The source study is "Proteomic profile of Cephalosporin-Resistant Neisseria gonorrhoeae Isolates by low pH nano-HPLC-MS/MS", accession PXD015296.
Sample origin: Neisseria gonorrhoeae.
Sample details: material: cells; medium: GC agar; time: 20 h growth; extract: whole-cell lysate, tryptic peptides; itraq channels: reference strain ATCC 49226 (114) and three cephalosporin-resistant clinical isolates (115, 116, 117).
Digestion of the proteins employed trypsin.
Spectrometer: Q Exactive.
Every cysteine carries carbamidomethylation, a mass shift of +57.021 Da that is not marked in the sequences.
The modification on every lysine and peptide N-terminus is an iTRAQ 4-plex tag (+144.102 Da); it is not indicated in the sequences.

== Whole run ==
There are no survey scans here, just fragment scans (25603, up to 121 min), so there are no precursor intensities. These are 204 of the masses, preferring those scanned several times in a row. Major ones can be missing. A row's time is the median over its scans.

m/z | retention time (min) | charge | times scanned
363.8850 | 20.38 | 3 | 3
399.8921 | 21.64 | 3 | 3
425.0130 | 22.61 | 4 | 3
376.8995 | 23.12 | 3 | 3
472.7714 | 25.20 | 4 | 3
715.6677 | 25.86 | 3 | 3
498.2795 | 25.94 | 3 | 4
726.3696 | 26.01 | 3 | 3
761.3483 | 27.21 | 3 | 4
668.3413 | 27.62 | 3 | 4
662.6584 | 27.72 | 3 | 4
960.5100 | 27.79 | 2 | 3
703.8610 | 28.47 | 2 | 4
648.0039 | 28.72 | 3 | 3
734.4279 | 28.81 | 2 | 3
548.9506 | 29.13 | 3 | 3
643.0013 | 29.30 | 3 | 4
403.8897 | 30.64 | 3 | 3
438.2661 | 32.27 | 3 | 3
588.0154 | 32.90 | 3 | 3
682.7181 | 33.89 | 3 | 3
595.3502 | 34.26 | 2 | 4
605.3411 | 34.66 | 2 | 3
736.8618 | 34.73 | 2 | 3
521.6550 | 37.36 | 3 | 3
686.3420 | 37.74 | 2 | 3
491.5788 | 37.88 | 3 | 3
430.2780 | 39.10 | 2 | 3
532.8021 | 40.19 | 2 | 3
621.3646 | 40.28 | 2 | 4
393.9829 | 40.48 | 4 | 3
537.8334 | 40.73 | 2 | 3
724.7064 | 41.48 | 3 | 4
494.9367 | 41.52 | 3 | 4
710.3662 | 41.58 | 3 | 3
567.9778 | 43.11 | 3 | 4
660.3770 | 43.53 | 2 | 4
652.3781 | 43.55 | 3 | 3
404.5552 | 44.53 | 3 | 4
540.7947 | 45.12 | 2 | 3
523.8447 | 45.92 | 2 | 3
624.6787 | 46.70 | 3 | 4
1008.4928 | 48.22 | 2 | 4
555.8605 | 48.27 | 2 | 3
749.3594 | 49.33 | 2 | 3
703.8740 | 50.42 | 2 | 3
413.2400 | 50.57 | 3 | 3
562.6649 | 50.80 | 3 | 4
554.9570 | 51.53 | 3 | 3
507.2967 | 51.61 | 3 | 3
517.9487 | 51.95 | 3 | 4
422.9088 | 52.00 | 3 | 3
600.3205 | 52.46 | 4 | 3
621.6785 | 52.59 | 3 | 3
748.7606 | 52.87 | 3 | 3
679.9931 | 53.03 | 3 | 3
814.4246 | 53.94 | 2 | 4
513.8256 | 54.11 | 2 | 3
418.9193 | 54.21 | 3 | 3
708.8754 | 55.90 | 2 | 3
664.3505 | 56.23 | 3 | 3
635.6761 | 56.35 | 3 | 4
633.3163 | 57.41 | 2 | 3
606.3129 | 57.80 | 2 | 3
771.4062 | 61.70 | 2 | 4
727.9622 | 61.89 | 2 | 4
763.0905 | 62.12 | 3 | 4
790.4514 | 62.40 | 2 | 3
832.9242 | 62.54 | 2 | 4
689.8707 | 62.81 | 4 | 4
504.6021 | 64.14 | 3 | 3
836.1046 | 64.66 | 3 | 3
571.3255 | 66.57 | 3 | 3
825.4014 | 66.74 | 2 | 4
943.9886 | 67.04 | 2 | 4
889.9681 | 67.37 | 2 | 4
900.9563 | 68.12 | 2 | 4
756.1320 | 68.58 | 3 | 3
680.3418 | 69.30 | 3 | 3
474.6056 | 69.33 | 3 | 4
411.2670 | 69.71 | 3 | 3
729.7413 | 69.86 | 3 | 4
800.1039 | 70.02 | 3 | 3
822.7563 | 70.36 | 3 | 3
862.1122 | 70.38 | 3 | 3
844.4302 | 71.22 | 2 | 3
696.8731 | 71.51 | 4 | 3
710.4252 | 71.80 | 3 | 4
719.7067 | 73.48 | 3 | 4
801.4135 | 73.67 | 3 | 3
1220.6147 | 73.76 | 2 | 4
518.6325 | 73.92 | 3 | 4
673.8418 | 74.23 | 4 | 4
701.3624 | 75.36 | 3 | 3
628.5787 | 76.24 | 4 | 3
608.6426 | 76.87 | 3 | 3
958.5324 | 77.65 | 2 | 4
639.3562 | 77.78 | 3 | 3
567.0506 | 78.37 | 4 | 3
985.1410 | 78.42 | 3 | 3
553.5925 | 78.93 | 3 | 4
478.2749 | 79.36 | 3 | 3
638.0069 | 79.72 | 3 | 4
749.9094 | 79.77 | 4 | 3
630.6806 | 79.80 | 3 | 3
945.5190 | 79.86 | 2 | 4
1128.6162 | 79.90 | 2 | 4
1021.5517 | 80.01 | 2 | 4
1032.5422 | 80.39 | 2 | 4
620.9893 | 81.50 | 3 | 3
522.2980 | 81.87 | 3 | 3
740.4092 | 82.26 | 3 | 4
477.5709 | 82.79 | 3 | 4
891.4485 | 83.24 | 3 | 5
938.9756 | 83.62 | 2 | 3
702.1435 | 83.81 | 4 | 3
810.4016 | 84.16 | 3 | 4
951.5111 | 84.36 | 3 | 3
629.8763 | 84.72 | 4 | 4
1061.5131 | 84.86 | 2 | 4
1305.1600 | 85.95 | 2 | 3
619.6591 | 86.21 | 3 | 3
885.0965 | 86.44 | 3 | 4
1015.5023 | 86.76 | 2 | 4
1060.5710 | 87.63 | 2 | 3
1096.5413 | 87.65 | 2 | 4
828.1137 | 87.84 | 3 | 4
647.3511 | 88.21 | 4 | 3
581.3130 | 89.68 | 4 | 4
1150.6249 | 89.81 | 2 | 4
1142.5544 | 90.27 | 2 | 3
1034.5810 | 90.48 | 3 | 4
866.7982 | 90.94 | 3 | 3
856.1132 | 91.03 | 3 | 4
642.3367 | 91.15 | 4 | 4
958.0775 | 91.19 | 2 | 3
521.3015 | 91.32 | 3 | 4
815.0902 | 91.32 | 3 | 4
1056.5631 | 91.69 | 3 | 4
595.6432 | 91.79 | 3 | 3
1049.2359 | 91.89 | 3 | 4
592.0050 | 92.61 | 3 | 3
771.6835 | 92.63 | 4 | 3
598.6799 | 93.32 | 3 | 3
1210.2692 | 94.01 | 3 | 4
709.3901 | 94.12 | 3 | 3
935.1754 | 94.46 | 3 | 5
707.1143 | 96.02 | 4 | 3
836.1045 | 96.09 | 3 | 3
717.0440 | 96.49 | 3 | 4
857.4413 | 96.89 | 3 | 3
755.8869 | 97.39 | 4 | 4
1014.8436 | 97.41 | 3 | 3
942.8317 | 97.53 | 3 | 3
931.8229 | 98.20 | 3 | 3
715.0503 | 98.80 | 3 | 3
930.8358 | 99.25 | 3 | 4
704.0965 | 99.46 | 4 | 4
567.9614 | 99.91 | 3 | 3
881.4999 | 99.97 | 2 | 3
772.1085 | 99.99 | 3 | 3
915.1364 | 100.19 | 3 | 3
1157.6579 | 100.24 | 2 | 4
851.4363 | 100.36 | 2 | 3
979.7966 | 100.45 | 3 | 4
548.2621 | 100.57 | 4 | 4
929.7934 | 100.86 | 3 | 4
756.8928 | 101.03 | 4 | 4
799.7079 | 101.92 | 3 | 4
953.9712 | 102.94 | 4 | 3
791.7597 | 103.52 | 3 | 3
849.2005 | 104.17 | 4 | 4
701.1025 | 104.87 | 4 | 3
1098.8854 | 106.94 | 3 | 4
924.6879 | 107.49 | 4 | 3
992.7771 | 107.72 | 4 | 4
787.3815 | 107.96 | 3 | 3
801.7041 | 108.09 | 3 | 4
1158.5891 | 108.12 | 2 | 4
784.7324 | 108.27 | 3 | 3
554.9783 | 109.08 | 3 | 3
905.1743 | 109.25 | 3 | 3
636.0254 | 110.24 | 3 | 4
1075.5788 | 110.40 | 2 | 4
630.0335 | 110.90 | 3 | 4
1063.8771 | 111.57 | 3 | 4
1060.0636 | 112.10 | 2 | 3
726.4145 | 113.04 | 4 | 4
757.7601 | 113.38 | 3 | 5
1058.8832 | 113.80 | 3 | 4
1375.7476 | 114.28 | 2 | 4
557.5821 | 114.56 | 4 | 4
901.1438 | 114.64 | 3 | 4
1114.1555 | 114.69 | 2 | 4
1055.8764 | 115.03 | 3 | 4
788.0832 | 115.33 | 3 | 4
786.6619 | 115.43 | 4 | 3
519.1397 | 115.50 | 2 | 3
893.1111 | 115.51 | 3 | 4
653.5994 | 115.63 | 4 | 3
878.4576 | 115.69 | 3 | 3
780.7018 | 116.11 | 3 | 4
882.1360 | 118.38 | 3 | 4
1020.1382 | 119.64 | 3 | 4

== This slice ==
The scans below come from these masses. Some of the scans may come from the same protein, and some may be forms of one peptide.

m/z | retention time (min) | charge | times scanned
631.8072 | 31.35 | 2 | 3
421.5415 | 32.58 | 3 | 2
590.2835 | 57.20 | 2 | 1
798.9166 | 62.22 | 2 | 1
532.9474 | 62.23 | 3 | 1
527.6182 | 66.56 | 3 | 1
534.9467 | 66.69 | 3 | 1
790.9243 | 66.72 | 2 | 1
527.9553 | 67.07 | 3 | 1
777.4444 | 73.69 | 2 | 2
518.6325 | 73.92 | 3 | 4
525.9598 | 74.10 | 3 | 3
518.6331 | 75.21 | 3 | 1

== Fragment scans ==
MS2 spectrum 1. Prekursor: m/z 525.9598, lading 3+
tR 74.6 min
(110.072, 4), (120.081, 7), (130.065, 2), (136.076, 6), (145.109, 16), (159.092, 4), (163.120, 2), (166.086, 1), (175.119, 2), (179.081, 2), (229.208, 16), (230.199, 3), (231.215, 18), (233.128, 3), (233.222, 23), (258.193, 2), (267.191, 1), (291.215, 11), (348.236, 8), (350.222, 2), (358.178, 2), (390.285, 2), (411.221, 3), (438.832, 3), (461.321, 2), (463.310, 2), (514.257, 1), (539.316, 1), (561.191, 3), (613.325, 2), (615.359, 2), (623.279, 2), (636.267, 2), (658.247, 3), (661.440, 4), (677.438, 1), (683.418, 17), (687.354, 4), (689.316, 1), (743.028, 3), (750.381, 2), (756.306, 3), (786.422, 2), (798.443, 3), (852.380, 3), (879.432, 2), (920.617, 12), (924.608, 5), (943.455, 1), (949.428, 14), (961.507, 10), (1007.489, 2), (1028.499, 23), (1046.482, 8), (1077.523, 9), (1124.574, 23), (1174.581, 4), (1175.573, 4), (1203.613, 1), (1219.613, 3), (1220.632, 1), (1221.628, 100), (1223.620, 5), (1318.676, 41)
Suggested sequence: IPPYYDSLIGK plus a sodium ion in place of a proton (+21.982 Da), site not determined
Probability correct: 90%
Fragment annotation: imm Y 136.076, tag ion 145.109, a1 230.199, b1 258.193, y1 291.215, y2 348.236, int PPY 358.178, y3 461.321, b4 615.359, int PPYYD(+21.98) 658.247, y5 661.440, y6 798.443, y7 961.507, y8 1124.574, y9-H2O 1203.613, y9 1221.628, y10 1318.676

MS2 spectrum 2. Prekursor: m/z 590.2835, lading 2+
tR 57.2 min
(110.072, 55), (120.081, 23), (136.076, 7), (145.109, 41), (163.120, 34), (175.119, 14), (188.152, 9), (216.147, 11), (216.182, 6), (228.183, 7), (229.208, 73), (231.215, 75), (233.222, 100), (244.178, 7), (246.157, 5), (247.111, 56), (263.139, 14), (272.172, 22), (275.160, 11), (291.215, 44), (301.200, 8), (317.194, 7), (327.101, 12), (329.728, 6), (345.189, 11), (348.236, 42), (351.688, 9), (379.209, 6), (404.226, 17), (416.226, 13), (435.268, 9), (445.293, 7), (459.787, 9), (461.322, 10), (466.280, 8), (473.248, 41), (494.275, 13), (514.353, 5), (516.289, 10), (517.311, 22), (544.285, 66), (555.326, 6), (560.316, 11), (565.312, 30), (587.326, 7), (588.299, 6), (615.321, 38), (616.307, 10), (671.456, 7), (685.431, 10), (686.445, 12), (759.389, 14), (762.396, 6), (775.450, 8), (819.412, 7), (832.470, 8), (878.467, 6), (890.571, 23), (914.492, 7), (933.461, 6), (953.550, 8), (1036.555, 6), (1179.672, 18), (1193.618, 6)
Suggested sequence: AEAGAAFGNPM
Probability correct: 99%
Fragment annotation: imm F 120.081, tag ion 145.109, a1 188.152, b1 216.147, y2 247.111, a2 317.194, b2 345.189, b3 416.226, b4 473.248, a5 516.289, b5 544.285, a6 587.326, b6 615.321, b7 762.396, b8 819.412, b9 933.461

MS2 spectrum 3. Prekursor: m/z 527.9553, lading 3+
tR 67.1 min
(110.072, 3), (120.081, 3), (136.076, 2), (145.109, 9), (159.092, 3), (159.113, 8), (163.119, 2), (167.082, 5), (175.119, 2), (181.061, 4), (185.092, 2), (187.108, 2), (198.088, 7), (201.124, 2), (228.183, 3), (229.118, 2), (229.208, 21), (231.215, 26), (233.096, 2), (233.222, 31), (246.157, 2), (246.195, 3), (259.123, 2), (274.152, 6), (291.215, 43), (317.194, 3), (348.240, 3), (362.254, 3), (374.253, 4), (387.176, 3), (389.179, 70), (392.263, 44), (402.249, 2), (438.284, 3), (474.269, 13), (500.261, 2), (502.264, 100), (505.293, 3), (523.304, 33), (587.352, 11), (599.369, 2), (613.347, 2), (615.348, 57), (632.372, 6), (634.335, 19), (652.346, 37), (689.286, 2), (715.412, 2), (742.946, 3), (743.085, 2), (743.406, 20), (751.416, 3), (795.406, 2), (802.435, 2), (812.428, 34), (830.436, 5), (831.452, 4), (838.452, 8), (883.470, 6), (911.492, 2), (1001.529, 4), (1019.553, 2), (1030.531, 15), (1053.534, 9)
Suggested sequence: EDLLQSVEMTK via the M+1 peak
Probability correct: 99%
Fragment annotation: tag ion 145.109, int SV-CO 159.113, int SV 187.108, int DL-CO 201.124, int DL 229.118, int MT 233.096, a1 246.157, b1 274.152, y1 291.215, y2-H2O 374.253, b2 389.179, y2 392.263, a3 474.269, b3 502.264, y3-H2O 505.293, y3 523.304, a4 587.352, b4 615.348, y4-H2O 634.335, y4 652.346, a5 715.412, b5 743.406, y5 751.416, b6-H2O 812.428, b6 830.436, y6 838.452, b7-H2O 911.492

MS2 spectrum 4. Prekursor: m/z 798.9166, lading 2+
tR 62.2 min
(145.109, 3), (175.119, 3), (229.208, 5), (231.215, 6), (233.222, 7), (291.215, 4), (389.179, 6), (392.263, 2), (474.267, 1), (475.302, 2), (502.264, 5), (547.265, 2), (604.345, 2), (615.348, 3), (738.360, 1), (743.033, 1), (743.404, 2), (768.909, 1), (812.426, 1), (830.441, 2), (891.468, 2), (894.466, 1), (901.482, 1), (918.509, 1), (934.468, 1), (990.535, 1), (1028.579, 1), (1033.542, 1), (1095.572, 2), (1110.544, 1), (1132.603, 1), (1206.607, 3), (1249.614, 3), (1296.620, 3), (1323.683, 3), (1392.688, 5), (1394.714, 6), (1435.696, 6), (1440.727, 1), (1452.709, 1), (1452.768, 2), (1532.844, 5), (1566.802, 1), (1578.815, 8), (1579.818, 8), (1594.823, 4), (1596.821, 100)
Suggested sequence: EDLLQSVEM(+15.99)TK
Probability correct: 90%
Fragment annotation: tag ion 145.109, y1 291.215, b2 389.179, y2 392.263, a3 474.267, y3-CH4SO 475.302, b3 502.264, y4-CH4SO 604.345, b4 615.348, b5 743.404, b6-H2O 812.426, b6 830.441, y7-CH4SO 918.509

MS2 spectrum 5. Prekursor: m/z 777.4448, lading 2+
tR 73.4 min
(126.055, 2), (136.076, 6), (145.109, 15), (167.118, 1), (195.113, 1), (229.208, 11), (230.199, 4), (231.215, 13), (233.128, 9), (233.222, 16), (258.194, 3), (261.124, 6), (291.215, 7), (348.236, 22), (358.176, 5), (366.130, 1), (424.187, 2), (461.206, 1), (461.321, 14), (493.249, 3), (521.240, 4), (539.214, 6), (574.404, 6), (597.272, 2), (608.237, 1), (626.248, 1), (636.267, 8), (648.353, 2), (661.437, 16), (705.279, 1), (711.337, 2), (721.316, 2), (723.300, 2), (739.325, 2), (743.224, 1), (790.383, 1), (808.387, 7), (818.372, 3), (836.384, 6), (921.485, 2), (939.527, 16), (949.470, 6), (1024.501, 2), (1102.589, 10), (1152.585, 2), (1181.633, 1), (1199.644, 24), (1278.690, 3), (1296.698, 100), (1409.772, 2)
Compared with scan 1, this peptide measures about 21.98 Da lighter. The peaks in common include scan 1's b1, y1, y2, y3 and y5. Shifted by that mass: that scan's y7 to 939.527, y8 to 1102.589, y9 to 1199.644, y10 to 1296.698.
Suggested sequence: IPPYYDSLIGK
Probability correct: 99%
Fragment annotation: imm Y 136.076, tag ion 145.109, int PP-CO 167.118, int PP 195.113, a1 230.199, int PY-CO 233.128, b1 258.194, int PY 261.124, y1 291.215, y2 348.236, int PPY 358.176, int YDS 366.130, int PYY 424.187, y3 461.321, int PPYY 521.240, int PYYD 539.214, y4 574.404, int PYYDS 626.248, int PPYYD 636.267, y5 661.437, int PPYYDS 723.300, int PYYDSL 739.325, y7 939.527, y8 1102.589, y9-H2O 1181.633, y9 1199.644, y10-H2O 1278.690, y10 1296.698

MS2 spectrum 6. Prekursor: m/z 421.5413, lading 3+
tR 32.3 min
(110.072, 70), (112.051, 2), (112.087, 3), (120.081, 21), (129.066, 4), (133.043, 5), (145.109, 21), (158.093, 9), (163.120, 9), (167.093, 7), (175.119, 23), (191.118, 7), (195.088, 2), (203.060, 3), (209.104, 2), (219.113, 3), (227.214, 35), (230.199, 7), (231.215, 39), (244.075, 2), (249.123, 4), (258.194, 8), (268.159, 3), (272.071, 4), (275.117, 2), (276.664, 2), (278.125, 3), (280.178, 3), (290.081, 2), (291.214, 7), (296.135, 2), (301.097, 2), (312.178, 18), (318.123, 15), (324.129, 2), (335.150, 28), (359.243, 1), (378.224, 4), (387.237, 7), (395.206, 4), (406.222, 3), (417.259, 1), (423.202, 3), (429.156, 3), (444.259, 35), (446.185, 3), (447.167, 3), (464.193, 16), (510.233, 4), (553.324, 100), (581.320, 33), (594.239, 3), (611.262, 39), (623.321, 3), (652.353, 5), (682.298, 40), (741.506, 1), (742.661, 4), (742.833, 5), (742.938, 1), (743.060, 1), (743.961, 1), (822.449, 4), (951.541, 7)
Suggested sequence: IEGHAFECR
Probability correct: 99%
Fragment annotation: imm H 110.072, imm R-NH3 112.087, imm F 120.081, imm C(cam) 133.043, tag ion 145.109, y1-NH3 158.093, int GH-CO 167.093, y1 175.119, int AF-CO 191.118, int GH 195.088, int HA 209.104, int AF 219.113, a1 230.199, b1 258.194, int EC-H2O 272.071, int EC 290.081, y2-NH3 318.123, int EGH 324.129, y2 335.150, a2 359.243, b2 387.237, b3 444.259, y3-H2O 446.185, y3-NH3 447.167, y3 464.193, a4 553.324, b4 581.320, y4-NH3 594.239, y4 611.262, b5 652.353, y5 682.298

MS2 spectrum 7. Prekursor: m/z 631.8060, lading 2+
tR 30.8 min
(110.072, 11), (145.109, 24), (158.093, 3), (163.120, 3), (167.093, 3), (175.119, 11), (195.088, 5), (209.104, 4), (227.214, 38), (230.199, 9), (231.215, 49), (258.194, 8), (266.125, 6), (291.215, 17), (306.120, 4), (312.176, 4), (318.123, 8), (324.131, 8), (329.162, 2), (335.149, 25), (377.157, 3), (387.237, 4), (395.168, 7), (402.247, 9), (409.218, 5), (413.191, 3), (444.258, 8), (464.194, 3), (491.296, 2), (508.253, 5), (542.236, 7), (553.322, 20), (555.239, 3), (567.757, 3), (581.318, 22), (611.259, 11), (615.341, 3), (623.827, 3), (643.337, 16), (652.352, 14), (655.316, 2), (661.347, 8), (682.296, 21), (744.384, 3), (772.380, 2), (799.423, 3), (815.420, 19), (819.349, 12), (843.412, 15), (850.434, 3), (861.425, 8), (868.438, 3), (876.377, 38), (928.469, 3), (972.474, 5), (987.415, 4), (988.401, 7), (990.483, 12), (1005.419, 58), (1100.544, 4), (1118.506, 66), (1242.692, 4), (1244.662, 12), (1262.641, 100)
Same neutral mass as scan 6, at another charge. The peaks in common include that scan's b3, b4, b5, y1, y2, y3, y4 and y5.
Suggested sequence: IEGHAFECR
Probability correct: 99%
Fragment annotation: imm H 110.072, tag ion 145.109, y1-NH3 158.093, y1 175.119, a1 230.199, b1 258.194, int GHA 266.125, int EGH-H2O 306.120, y2-NH3 318.123, int EGH 324.131, y2 335.149, b2 387.237, int EGHA 395.168, int GHAF 413.191, b3 444.258, y3 464.194, a4 553.322, b4 581.318, y4 611.259, b5 652.352, y5 682.296, b6 799.423, y6 819.349, y7 876.377, b7 928.469, y8-H2O 987.415, y8-NH3 988.401, y8 1005.419

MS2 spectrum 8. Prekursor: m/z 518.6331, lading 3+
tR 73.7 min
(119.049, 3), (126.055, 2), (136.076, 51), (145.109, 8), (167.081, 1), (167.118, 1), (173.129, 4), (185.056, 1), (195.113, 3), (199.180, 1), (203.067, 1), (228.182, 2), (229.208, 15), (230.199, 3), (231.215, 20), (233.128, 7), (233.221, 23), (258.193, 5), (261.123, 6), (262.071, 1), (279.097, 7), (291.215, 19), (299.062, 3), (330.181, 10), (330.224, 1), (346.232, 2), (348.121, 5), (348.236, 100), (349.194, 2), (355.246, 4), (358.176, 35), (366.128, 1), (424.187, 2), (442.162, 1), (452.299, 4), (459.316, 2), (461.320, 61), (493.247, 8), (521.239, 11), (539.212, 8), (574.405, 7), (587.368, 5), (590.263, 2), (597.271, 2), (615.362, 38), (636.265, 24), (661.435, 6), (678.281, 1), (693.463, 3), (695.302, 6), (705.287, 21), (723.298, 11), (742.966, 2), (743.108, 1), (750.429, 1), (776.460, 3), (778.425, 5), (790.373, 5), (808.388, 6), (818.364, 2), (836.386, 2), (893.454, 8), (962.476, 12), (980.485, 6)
The same neutral mass as scan 5, at another charge and at about the same time. Recurring here: that scan's b1, y1, y2, y3, y4 and y5.
Suggested sequence: IPPYYDSLIGK
Probability correct: 99%
Fragment annotation: imm Y 136.076, tag ion 145.109, int PP-CO 167.118, int DS-H2O 185.056, int PP 195.113, int DS 203.067, a1 230.199, int PY-CO 233.128, b1 258.193, int PY 261.123, int YD 279.097, y1 291.215, y2-H2O 330.224, int YDS-H2O 348.121, y2 348.236, b2 355.246, int PPY 358.176, int YDS 366.128, int PYY 424.187, int YYD 442.162, b3 452.299, y3 461.320, int PPYY 521.239, int PYYD 539.212, y4 574.405, a4 587.368, b4 615.362, int PPYYD 636.265, y5 661.435, int PPYYDS 723.298, a5 750.429, y6 776.460, b5 778.425, b6 893.454, b7-H2O 962.476, b7 980.485

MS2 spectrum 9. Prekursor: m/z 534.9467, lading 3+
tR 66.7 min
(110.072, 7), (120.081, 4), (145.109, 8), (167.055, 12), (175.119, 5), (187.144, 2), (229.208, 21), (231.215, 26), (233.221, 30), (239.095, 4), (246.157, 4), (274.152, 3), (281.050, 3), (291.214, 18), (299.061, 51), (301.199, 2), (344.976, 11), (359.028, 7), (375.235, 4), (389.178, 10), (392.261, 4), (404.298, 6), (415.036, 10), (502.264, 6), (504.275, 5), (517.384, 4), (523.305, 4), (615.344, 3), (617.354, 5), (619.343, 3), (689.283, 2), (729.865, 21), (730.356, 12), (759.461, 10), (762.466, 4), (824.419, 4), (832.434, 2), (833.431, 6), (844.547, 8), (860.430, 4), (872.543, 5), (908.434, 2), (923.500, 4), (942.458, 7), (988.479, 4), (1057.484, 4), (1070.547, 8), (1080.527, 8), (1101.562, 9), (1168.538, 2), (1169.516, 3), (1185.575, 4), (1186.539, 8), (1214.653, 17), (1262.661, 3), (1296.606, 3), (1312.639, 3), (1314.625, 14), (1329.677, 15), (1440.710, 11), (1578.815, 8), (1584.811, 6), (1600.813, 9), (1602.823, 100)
Against scan 4, this peptide measures about 6.00 Da heavier. Recurring here: that scan's b2, b3, b4, y1 and y2.
Suggested sequence: EDLLQSVEMTK and a sodium ion in place of a proton (+21.982 Da), position not fixed by the fragments
Probability correct: 90%
Fragment annotation: tag ion 145.109, a1 246.157, b1 274.152, y1 291.214, y2-NH3 375.235, b2 389.178, y2 392.261, b3 502.264, y3 523.305, b4 615.344, y6 860.430, y7 988.479, b8 1080.527, y8 1101.562, y9 1214.653, b10 1312.639, y10 1329.677, p 1602.823

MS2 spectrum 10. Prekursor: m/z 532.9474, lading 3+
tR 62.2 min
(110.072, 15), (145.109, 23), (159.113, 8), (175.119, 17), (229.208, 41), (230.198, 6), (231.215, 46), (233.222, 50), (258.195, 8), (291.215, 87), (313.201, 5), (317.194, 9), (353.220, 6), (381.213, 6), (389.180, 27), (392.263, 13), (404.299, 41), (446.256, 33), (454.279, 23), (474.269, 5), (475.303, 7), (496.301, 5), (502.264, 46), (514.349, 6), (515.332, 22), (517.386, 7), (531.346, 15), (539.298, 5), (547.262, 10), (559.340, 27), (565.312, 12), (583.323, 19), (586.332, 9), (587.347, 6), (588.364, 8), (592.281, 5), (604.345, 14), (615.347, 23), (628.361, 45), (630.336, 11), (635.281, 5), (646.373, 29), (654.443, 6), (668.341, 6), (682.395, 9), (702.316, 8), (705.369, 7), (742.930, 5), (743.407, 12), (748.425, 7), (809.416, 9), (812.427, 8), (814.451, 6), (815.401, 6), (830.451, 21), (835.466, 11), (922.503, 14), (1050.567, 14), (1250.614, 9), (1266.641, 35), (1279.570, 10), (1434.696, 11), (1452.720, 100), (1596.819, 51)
Same neutral mass as scan 4, in a different charge state and at about the same time. Shared peaks include that scan's b2, b3, b4, b5, y1 and y2.
Suggested sequence: EDLLQSVEM(+15.99)TK
Probability correct: 90%
Fragment annotation: tag ion 145.109, y1 291.215, b2 389.180, y2 392.263, a3 474.269, y3-CH4SO 475.303, b3 502.264, y3 539.298, y4-CH4SO 604.345, b4 615.347, y4 668.341, b5 743.407, b6-H2O 812.427

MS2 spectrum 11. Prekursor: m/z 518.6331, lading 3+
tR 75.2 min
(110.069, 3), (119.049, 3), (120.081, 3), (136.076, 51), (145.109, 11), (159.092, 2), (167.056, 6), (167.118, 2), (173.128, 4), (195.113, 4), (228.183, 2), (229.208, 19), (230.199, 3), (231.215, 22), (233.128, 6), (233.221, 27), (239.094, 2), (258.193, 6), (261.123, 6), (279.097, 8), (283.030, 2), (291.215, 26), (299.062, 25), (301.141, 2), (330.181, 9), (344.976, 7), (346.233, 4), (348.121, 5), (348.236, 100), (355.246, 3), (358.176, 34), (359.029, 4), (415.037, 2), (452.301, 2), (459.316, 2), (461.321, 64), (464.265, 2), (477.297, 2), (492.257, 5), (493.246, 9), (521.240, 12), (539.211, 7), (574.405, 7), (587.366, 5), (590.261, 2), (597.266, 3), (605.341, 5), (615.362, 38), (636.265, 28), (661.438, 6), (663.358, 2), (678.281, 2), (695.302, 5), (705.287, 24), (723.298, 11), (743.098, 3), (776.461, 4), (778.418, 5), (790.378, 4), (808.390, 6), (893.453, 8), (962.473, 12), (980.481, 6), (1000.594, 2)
Same precursor as scan 8, but 2 min later. Shared peaks include that scan's b6, b7, y1, y2, y3, y4, y5 and y6.
Suggested sequence: IPPYYDSLIGK
Probability correct: 99%
Fragment annotation: imm Y 136.076, tag ion 145.109, int PP-CO 167.118, int PP 195.113, a1 230.199, int PY-CO 233.128, b1 258.193, int PY 261.123, int YD 279.097, y1 291.215, y2 348.236, b2 355.246, int PPY 358.176, b3 452.301, y3 461.321, int PPYY 521.240, int PYYD 539.211, y4 574.405, a4 587.366, b4 615.362, int PPYYD 636.265, y5 661.438, int PPYYDS 723.298, y6 776.461, b5 778.418, b6 893.453, b7-H2O 962.473, b7 980.481

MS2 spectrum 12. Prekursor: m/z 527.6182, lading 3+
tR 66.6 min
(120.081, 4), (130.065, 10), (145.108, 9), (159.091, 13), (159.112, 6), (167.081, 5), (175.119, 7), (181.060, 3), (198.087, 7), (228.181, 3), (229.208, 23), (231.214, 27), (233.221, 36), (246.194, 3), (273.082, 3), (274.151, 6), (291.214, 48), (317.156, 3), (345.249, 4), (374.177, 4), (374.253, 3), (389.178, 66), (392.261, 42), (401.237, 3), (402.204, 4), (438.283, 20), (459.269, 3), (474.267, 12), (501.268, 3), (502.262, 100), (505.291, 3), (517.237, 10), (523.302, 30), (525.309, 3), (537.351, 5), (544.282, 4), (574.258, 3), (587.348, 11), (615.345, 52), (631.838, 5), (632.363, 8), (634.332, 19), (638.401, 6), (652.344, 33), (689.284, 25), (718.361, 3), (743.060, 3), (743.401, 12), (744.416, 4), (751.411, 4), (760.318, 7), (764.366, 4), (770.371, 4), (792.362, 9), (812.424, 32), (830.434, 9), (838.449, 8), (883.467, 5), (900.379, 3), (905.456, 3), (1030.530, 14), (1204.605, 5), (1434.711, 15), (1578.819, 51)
Compared with scan 4, the neutral mass is about 15.99 Da lighter. The peaks in common include scan 4's b2, b3, b4, b5, b6, y1 and y2.
Suggested sequence: EDLLQSVEMTK
Probability correct: 99%
Fragment annotation: tag ion 145.108, b1 274.151, y1 291.214, y2-H2O 374.253, b2 389.178, y2 392.261, a3 474.267, b3 502.262, y3-H2O 505.291, y3 523.302, a4 587.348, b4 615.345, y4-H2O 634.332, y4 652.344, b5 743.401, y5 751.411, b6-H2O 812.424, b6 830.434, y6 838.449

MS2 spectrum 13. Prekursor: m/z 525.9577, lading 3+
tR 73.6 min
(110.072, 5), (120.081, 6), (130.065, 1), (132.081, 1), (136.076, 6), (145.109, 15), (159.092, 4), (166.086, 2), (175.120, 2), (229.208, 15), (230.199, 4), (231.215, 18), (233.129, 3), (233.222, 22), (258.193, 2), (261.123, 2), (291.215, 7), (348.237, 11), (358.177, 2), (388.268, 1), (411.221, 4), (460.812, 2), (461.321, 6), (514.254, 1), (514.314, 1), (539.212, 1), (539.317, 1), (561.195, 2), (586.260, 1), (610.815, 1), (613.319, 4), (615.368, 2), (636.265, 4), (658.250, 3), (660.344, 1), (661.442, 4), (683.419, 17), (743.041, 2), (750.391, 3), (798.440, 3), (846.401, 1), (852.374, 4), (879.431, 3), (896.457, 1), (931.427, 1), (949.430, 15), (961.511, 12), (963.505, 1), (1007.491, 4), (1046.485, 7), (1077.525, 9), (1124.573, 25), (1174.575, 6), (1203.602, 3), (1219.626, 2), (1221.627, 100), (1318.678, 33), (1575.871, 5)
The same precursor as scan 1. The peaks in common include that scan's y2, y3, y5, y6, y7, y8, y9 and y10.
Suggested sequence: IPPYYDSLIGK with a sodium ion in place of a proton (+21.982 Da) (unlocalised)
Probability correct: 90%
Fragment annotation: imm Y 136.076, tag ion 145.109, a1 230.199, int PY-CO 233.129, b1 258.193, int PY 261.123, y1 291.215, y2 348.237, int PPY 358.177, y3 461.321, int PYYD(+21.98) 561.195, b4 615.368, int PPYYD(+21.98) 658.250, y5 661.442, y6 798.440, y7 961.511, y8 1124.573, y9 1221.627, y10 1318.678, p 1575.871

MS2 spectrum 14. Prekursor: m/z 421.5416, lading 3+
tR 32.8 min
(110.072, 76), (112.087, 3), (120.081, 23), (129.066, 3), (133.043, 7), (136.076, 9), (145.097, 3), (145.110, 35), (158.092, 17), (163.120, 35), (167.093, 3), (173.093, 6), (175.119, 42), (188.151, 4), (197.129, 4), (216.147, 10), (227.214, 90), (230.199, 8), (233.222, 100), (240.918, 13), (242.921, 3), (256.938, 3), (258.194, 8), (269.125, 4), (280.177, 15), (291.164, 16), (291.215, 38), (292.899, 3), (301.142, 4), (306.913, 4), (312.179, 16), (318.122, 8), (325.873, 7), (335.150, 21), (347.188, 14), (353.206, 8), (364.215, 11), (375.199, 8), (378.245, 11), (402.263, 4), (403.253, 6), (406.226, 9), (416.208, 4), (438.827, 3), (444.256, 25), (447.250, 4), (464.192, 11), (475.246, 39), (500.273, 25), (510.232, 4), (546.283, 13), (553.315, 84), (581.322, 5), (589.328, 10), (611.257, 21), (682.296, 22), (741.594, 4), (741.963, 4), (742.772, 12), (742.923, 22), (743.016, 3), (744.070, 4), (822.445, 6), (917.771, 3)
The same precursor as scan 6. Recurring here: that scan's b1, b3, b4, y1, y2, y3, y4 and y5.
Suggested sequence: IEGHAFECR
Probability correct: 99%
Fragment annotation: imm H 110.072, imm R-NH3 112.087, imm F 120.081, imm C(cam) 133.043, tag ion 145.110, y1-NH3 158.092, y1 175.119, a1 230.199, b1 258.194, b4 2+ 291.164, y2-NH3 318.122, y2 335.150, b3 444.256, y3 464.192, b4 581.322, y4 611.257, y5 682.296

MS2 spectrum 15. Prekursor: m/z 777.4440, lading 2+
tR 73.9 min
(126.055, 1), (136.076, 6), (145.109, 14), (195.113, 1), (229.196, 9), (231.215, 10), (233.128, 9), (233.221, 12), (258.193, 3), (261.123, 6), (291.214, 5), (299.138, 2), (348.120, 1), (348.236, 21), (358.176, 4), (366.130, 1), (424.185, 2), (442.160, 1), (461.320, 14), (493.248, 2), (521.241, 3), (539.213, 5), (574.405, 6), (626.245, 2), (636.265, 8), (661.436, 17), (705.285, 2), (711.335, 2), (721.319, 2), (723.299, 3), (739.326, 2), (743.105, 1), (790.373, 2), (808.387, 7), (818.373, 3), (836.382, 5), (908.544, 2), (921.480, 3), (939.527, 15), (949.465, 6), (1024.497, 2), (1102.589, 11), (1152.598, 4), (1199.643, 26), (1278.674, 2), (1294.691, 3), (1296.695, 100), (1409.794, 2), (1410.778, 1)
Same precursor as scan 5. Recurring here: scan 5's y2, y3, y4, y5, y7, y8, y9 and y10.
Suggested sequence: IPPYYDSLIGK
Probability correct: 99%
Fragment annotation: imm Y 136.076, tag ion 145.109, int PP 195.113, int PY-CO 233.128, b1 258.193, int PY 261.123, y1 291.214, int YDS-H2O 348.120, y2 348.236, int PPY 358.176, int YDS 366.130, int PYY 424.185, int YYD 442.160, y3 461.320, int PPYY 521.241, int PYYD 539.213, y4 574.405, int PYYDS 626.245, int PPYYD 636.265, y5 661.436, int PPYYDS 723.299, int PYYDSL 739.326, y7 939.527, y8 1102.589, y9 1199.643, y10-H2O 1278.674, y10 1296.695

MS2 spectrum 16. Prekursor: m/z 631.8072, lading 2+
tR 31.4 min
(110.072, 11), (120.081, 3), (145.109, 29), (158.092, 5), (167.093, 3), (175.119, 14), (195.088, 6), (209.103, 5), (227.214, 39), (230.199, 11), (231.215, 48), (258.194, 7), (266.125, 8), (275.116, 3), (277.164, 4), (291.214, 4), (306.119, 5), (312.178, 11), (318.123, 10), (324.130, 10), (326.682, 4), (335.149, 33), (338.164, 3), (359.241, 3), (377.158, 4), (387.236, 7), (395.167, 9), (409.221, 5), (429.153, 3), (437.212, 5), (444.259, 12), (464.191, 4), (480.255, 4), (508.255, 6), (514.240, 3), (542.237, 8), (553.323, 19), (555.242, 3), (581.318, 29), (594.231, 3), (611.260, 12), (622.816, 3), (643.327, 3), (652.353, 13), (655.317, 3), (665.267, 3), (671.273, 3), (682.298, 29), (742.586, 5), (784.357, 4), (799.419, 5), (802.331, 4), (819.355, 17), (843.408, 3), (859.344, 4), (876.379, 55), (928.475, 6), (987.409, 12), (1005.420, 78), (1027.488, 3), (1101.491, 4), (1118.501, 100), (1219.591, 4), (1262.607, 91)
Same neutral mass as scan 6, at another charge. Recurring here: scan 6's b3, b4, b5, y1, y2, y3, y4 and y5.
Suggested sequence: IEGHAFECR
Probability correct: 99%
Fragment annotation: imm H 110.072, imm F 120.081, tag ion 145.109, y1-NH3 158.092, int GH-CO 167.093, y1 175.119, int GH 195.088, int HA 209.103, a1 230.199, b1 258.194, int GHA 266.125, int EGH-H2O 306.119, y2-NH3 318.123, int EGH 324.130, b5 2+ 326.682, y2 335.149, a2 359.241, b2 387.236, int EGHA 395.167, b3 444.259, y3 464.191, a4 553.323, b4 581.318, y4-NH3 594.231, y4 611.260, b5 652.353, y5-NH3 665.267, y5 682.298, b6 799.419, y6-NH3 802.331, y6 819.355, y7-NH3 859.344, y7 876.379, b7 928.475, y8-H2O 987.409, y8 1005.420, p 1262.607

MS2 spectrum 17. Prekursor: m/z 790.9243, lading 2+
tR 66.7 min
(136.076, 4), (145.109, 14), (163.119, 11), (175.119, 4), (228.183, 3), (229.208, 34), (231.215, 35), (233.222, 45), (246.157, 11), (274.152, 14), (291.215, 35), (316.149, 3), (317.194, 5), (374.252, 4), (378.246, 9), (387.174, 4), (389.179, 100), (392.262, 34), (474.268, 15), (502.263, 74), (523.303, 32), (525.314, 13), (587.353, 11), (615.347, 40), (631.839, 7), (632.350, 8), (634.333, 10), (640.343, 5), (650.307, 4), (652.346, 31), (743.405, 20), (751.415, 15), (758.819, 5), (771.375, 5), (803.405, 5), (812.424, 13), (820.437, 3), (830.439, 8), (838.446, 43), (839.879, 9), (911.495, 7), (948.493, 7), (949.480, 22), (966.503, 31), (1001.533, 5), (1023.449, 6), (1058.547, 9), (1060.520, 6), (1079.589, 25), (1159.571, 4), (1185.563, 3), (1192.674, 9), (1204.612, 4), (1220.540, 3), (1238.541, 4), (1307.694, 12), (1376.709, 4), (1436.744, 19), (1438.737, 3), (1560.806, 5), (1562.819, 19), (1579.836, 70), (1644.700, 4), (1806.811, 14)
Same neutral mass as scan 12, in a different charge state and at about the same time. Shared peaks include that scan's b5, b6, y1, y2, y3, y4, y5 and y6.
Suggested sequence: EDLLQSVEMTK
Probability correct: 99%
Fragment annotation: tag ion 145.109, a1 246.157, b1 274.152, y1 291.215, int SVE 316.149, y2-H2O 374.252, b2 389.179, y2 392.262, a3 474.268, b3 502.263, y3 523.303, a4 587.353, b4 615.347, y4-H2O 634.333, y4 652.346, b5 743.405, y5 751.415, b6-H2O 812.424, y6-H2O 820.437, b6 830.439, y6 838.446, b7-H2O 911.495, y7-H2O 948.493, y7-NH3 949.480, y7 966.503, b8 1058.547, y8 1079.589, y9 1192.674, y10 1307.694

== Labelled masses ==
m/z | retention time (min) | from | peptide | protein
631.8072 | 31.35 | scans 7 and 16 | IEGHAFECR | accC
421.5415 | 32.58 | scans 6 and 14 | IEGHAFECR | accC
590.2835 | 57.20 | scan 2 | AEAGAAFGNPM | accC
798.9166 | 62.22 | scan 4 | EDLLQSVEM(+15.99)TK | accC
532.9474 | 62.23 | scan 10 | EDLLQSVEM(+15.99)TK | accC
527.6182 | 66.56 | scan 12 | EDLLQSVEMTK | accC
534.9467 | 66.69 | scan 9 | EDLLQSVEMTK, carrying a sodium ion in place of a proton (+21.982 Da) at an undetermined site | accC
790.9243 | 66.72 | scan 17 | EDLLQSVEMTK | accC
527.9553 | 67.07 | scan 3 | EDLLQSVEMTK via the M+1 peak | accC
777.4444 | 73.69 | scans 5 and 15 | IPPYYDSLIGK | accC
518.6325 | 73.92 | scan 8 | IPPYYDSLIGK | accC
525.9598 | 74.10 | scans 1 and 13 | IPPYYDSLIGK with a sodium ion in place of a proton (+21.982 Da) (unlocalised) | accC
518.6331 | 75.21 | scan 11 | IPPYYDSLIGK | accC

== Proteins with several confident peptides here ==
- Scans 1, 2, 3, 4, 5, 6, 7, 8, 9, 10, 11, 12, 13, 14, 15, 16 and 17: 4 peptides of Biotin carboxylase (accC, A0AAX2TQ28). These scans cover residues 176-197, 330-338 and 377-387 of its 453 residues.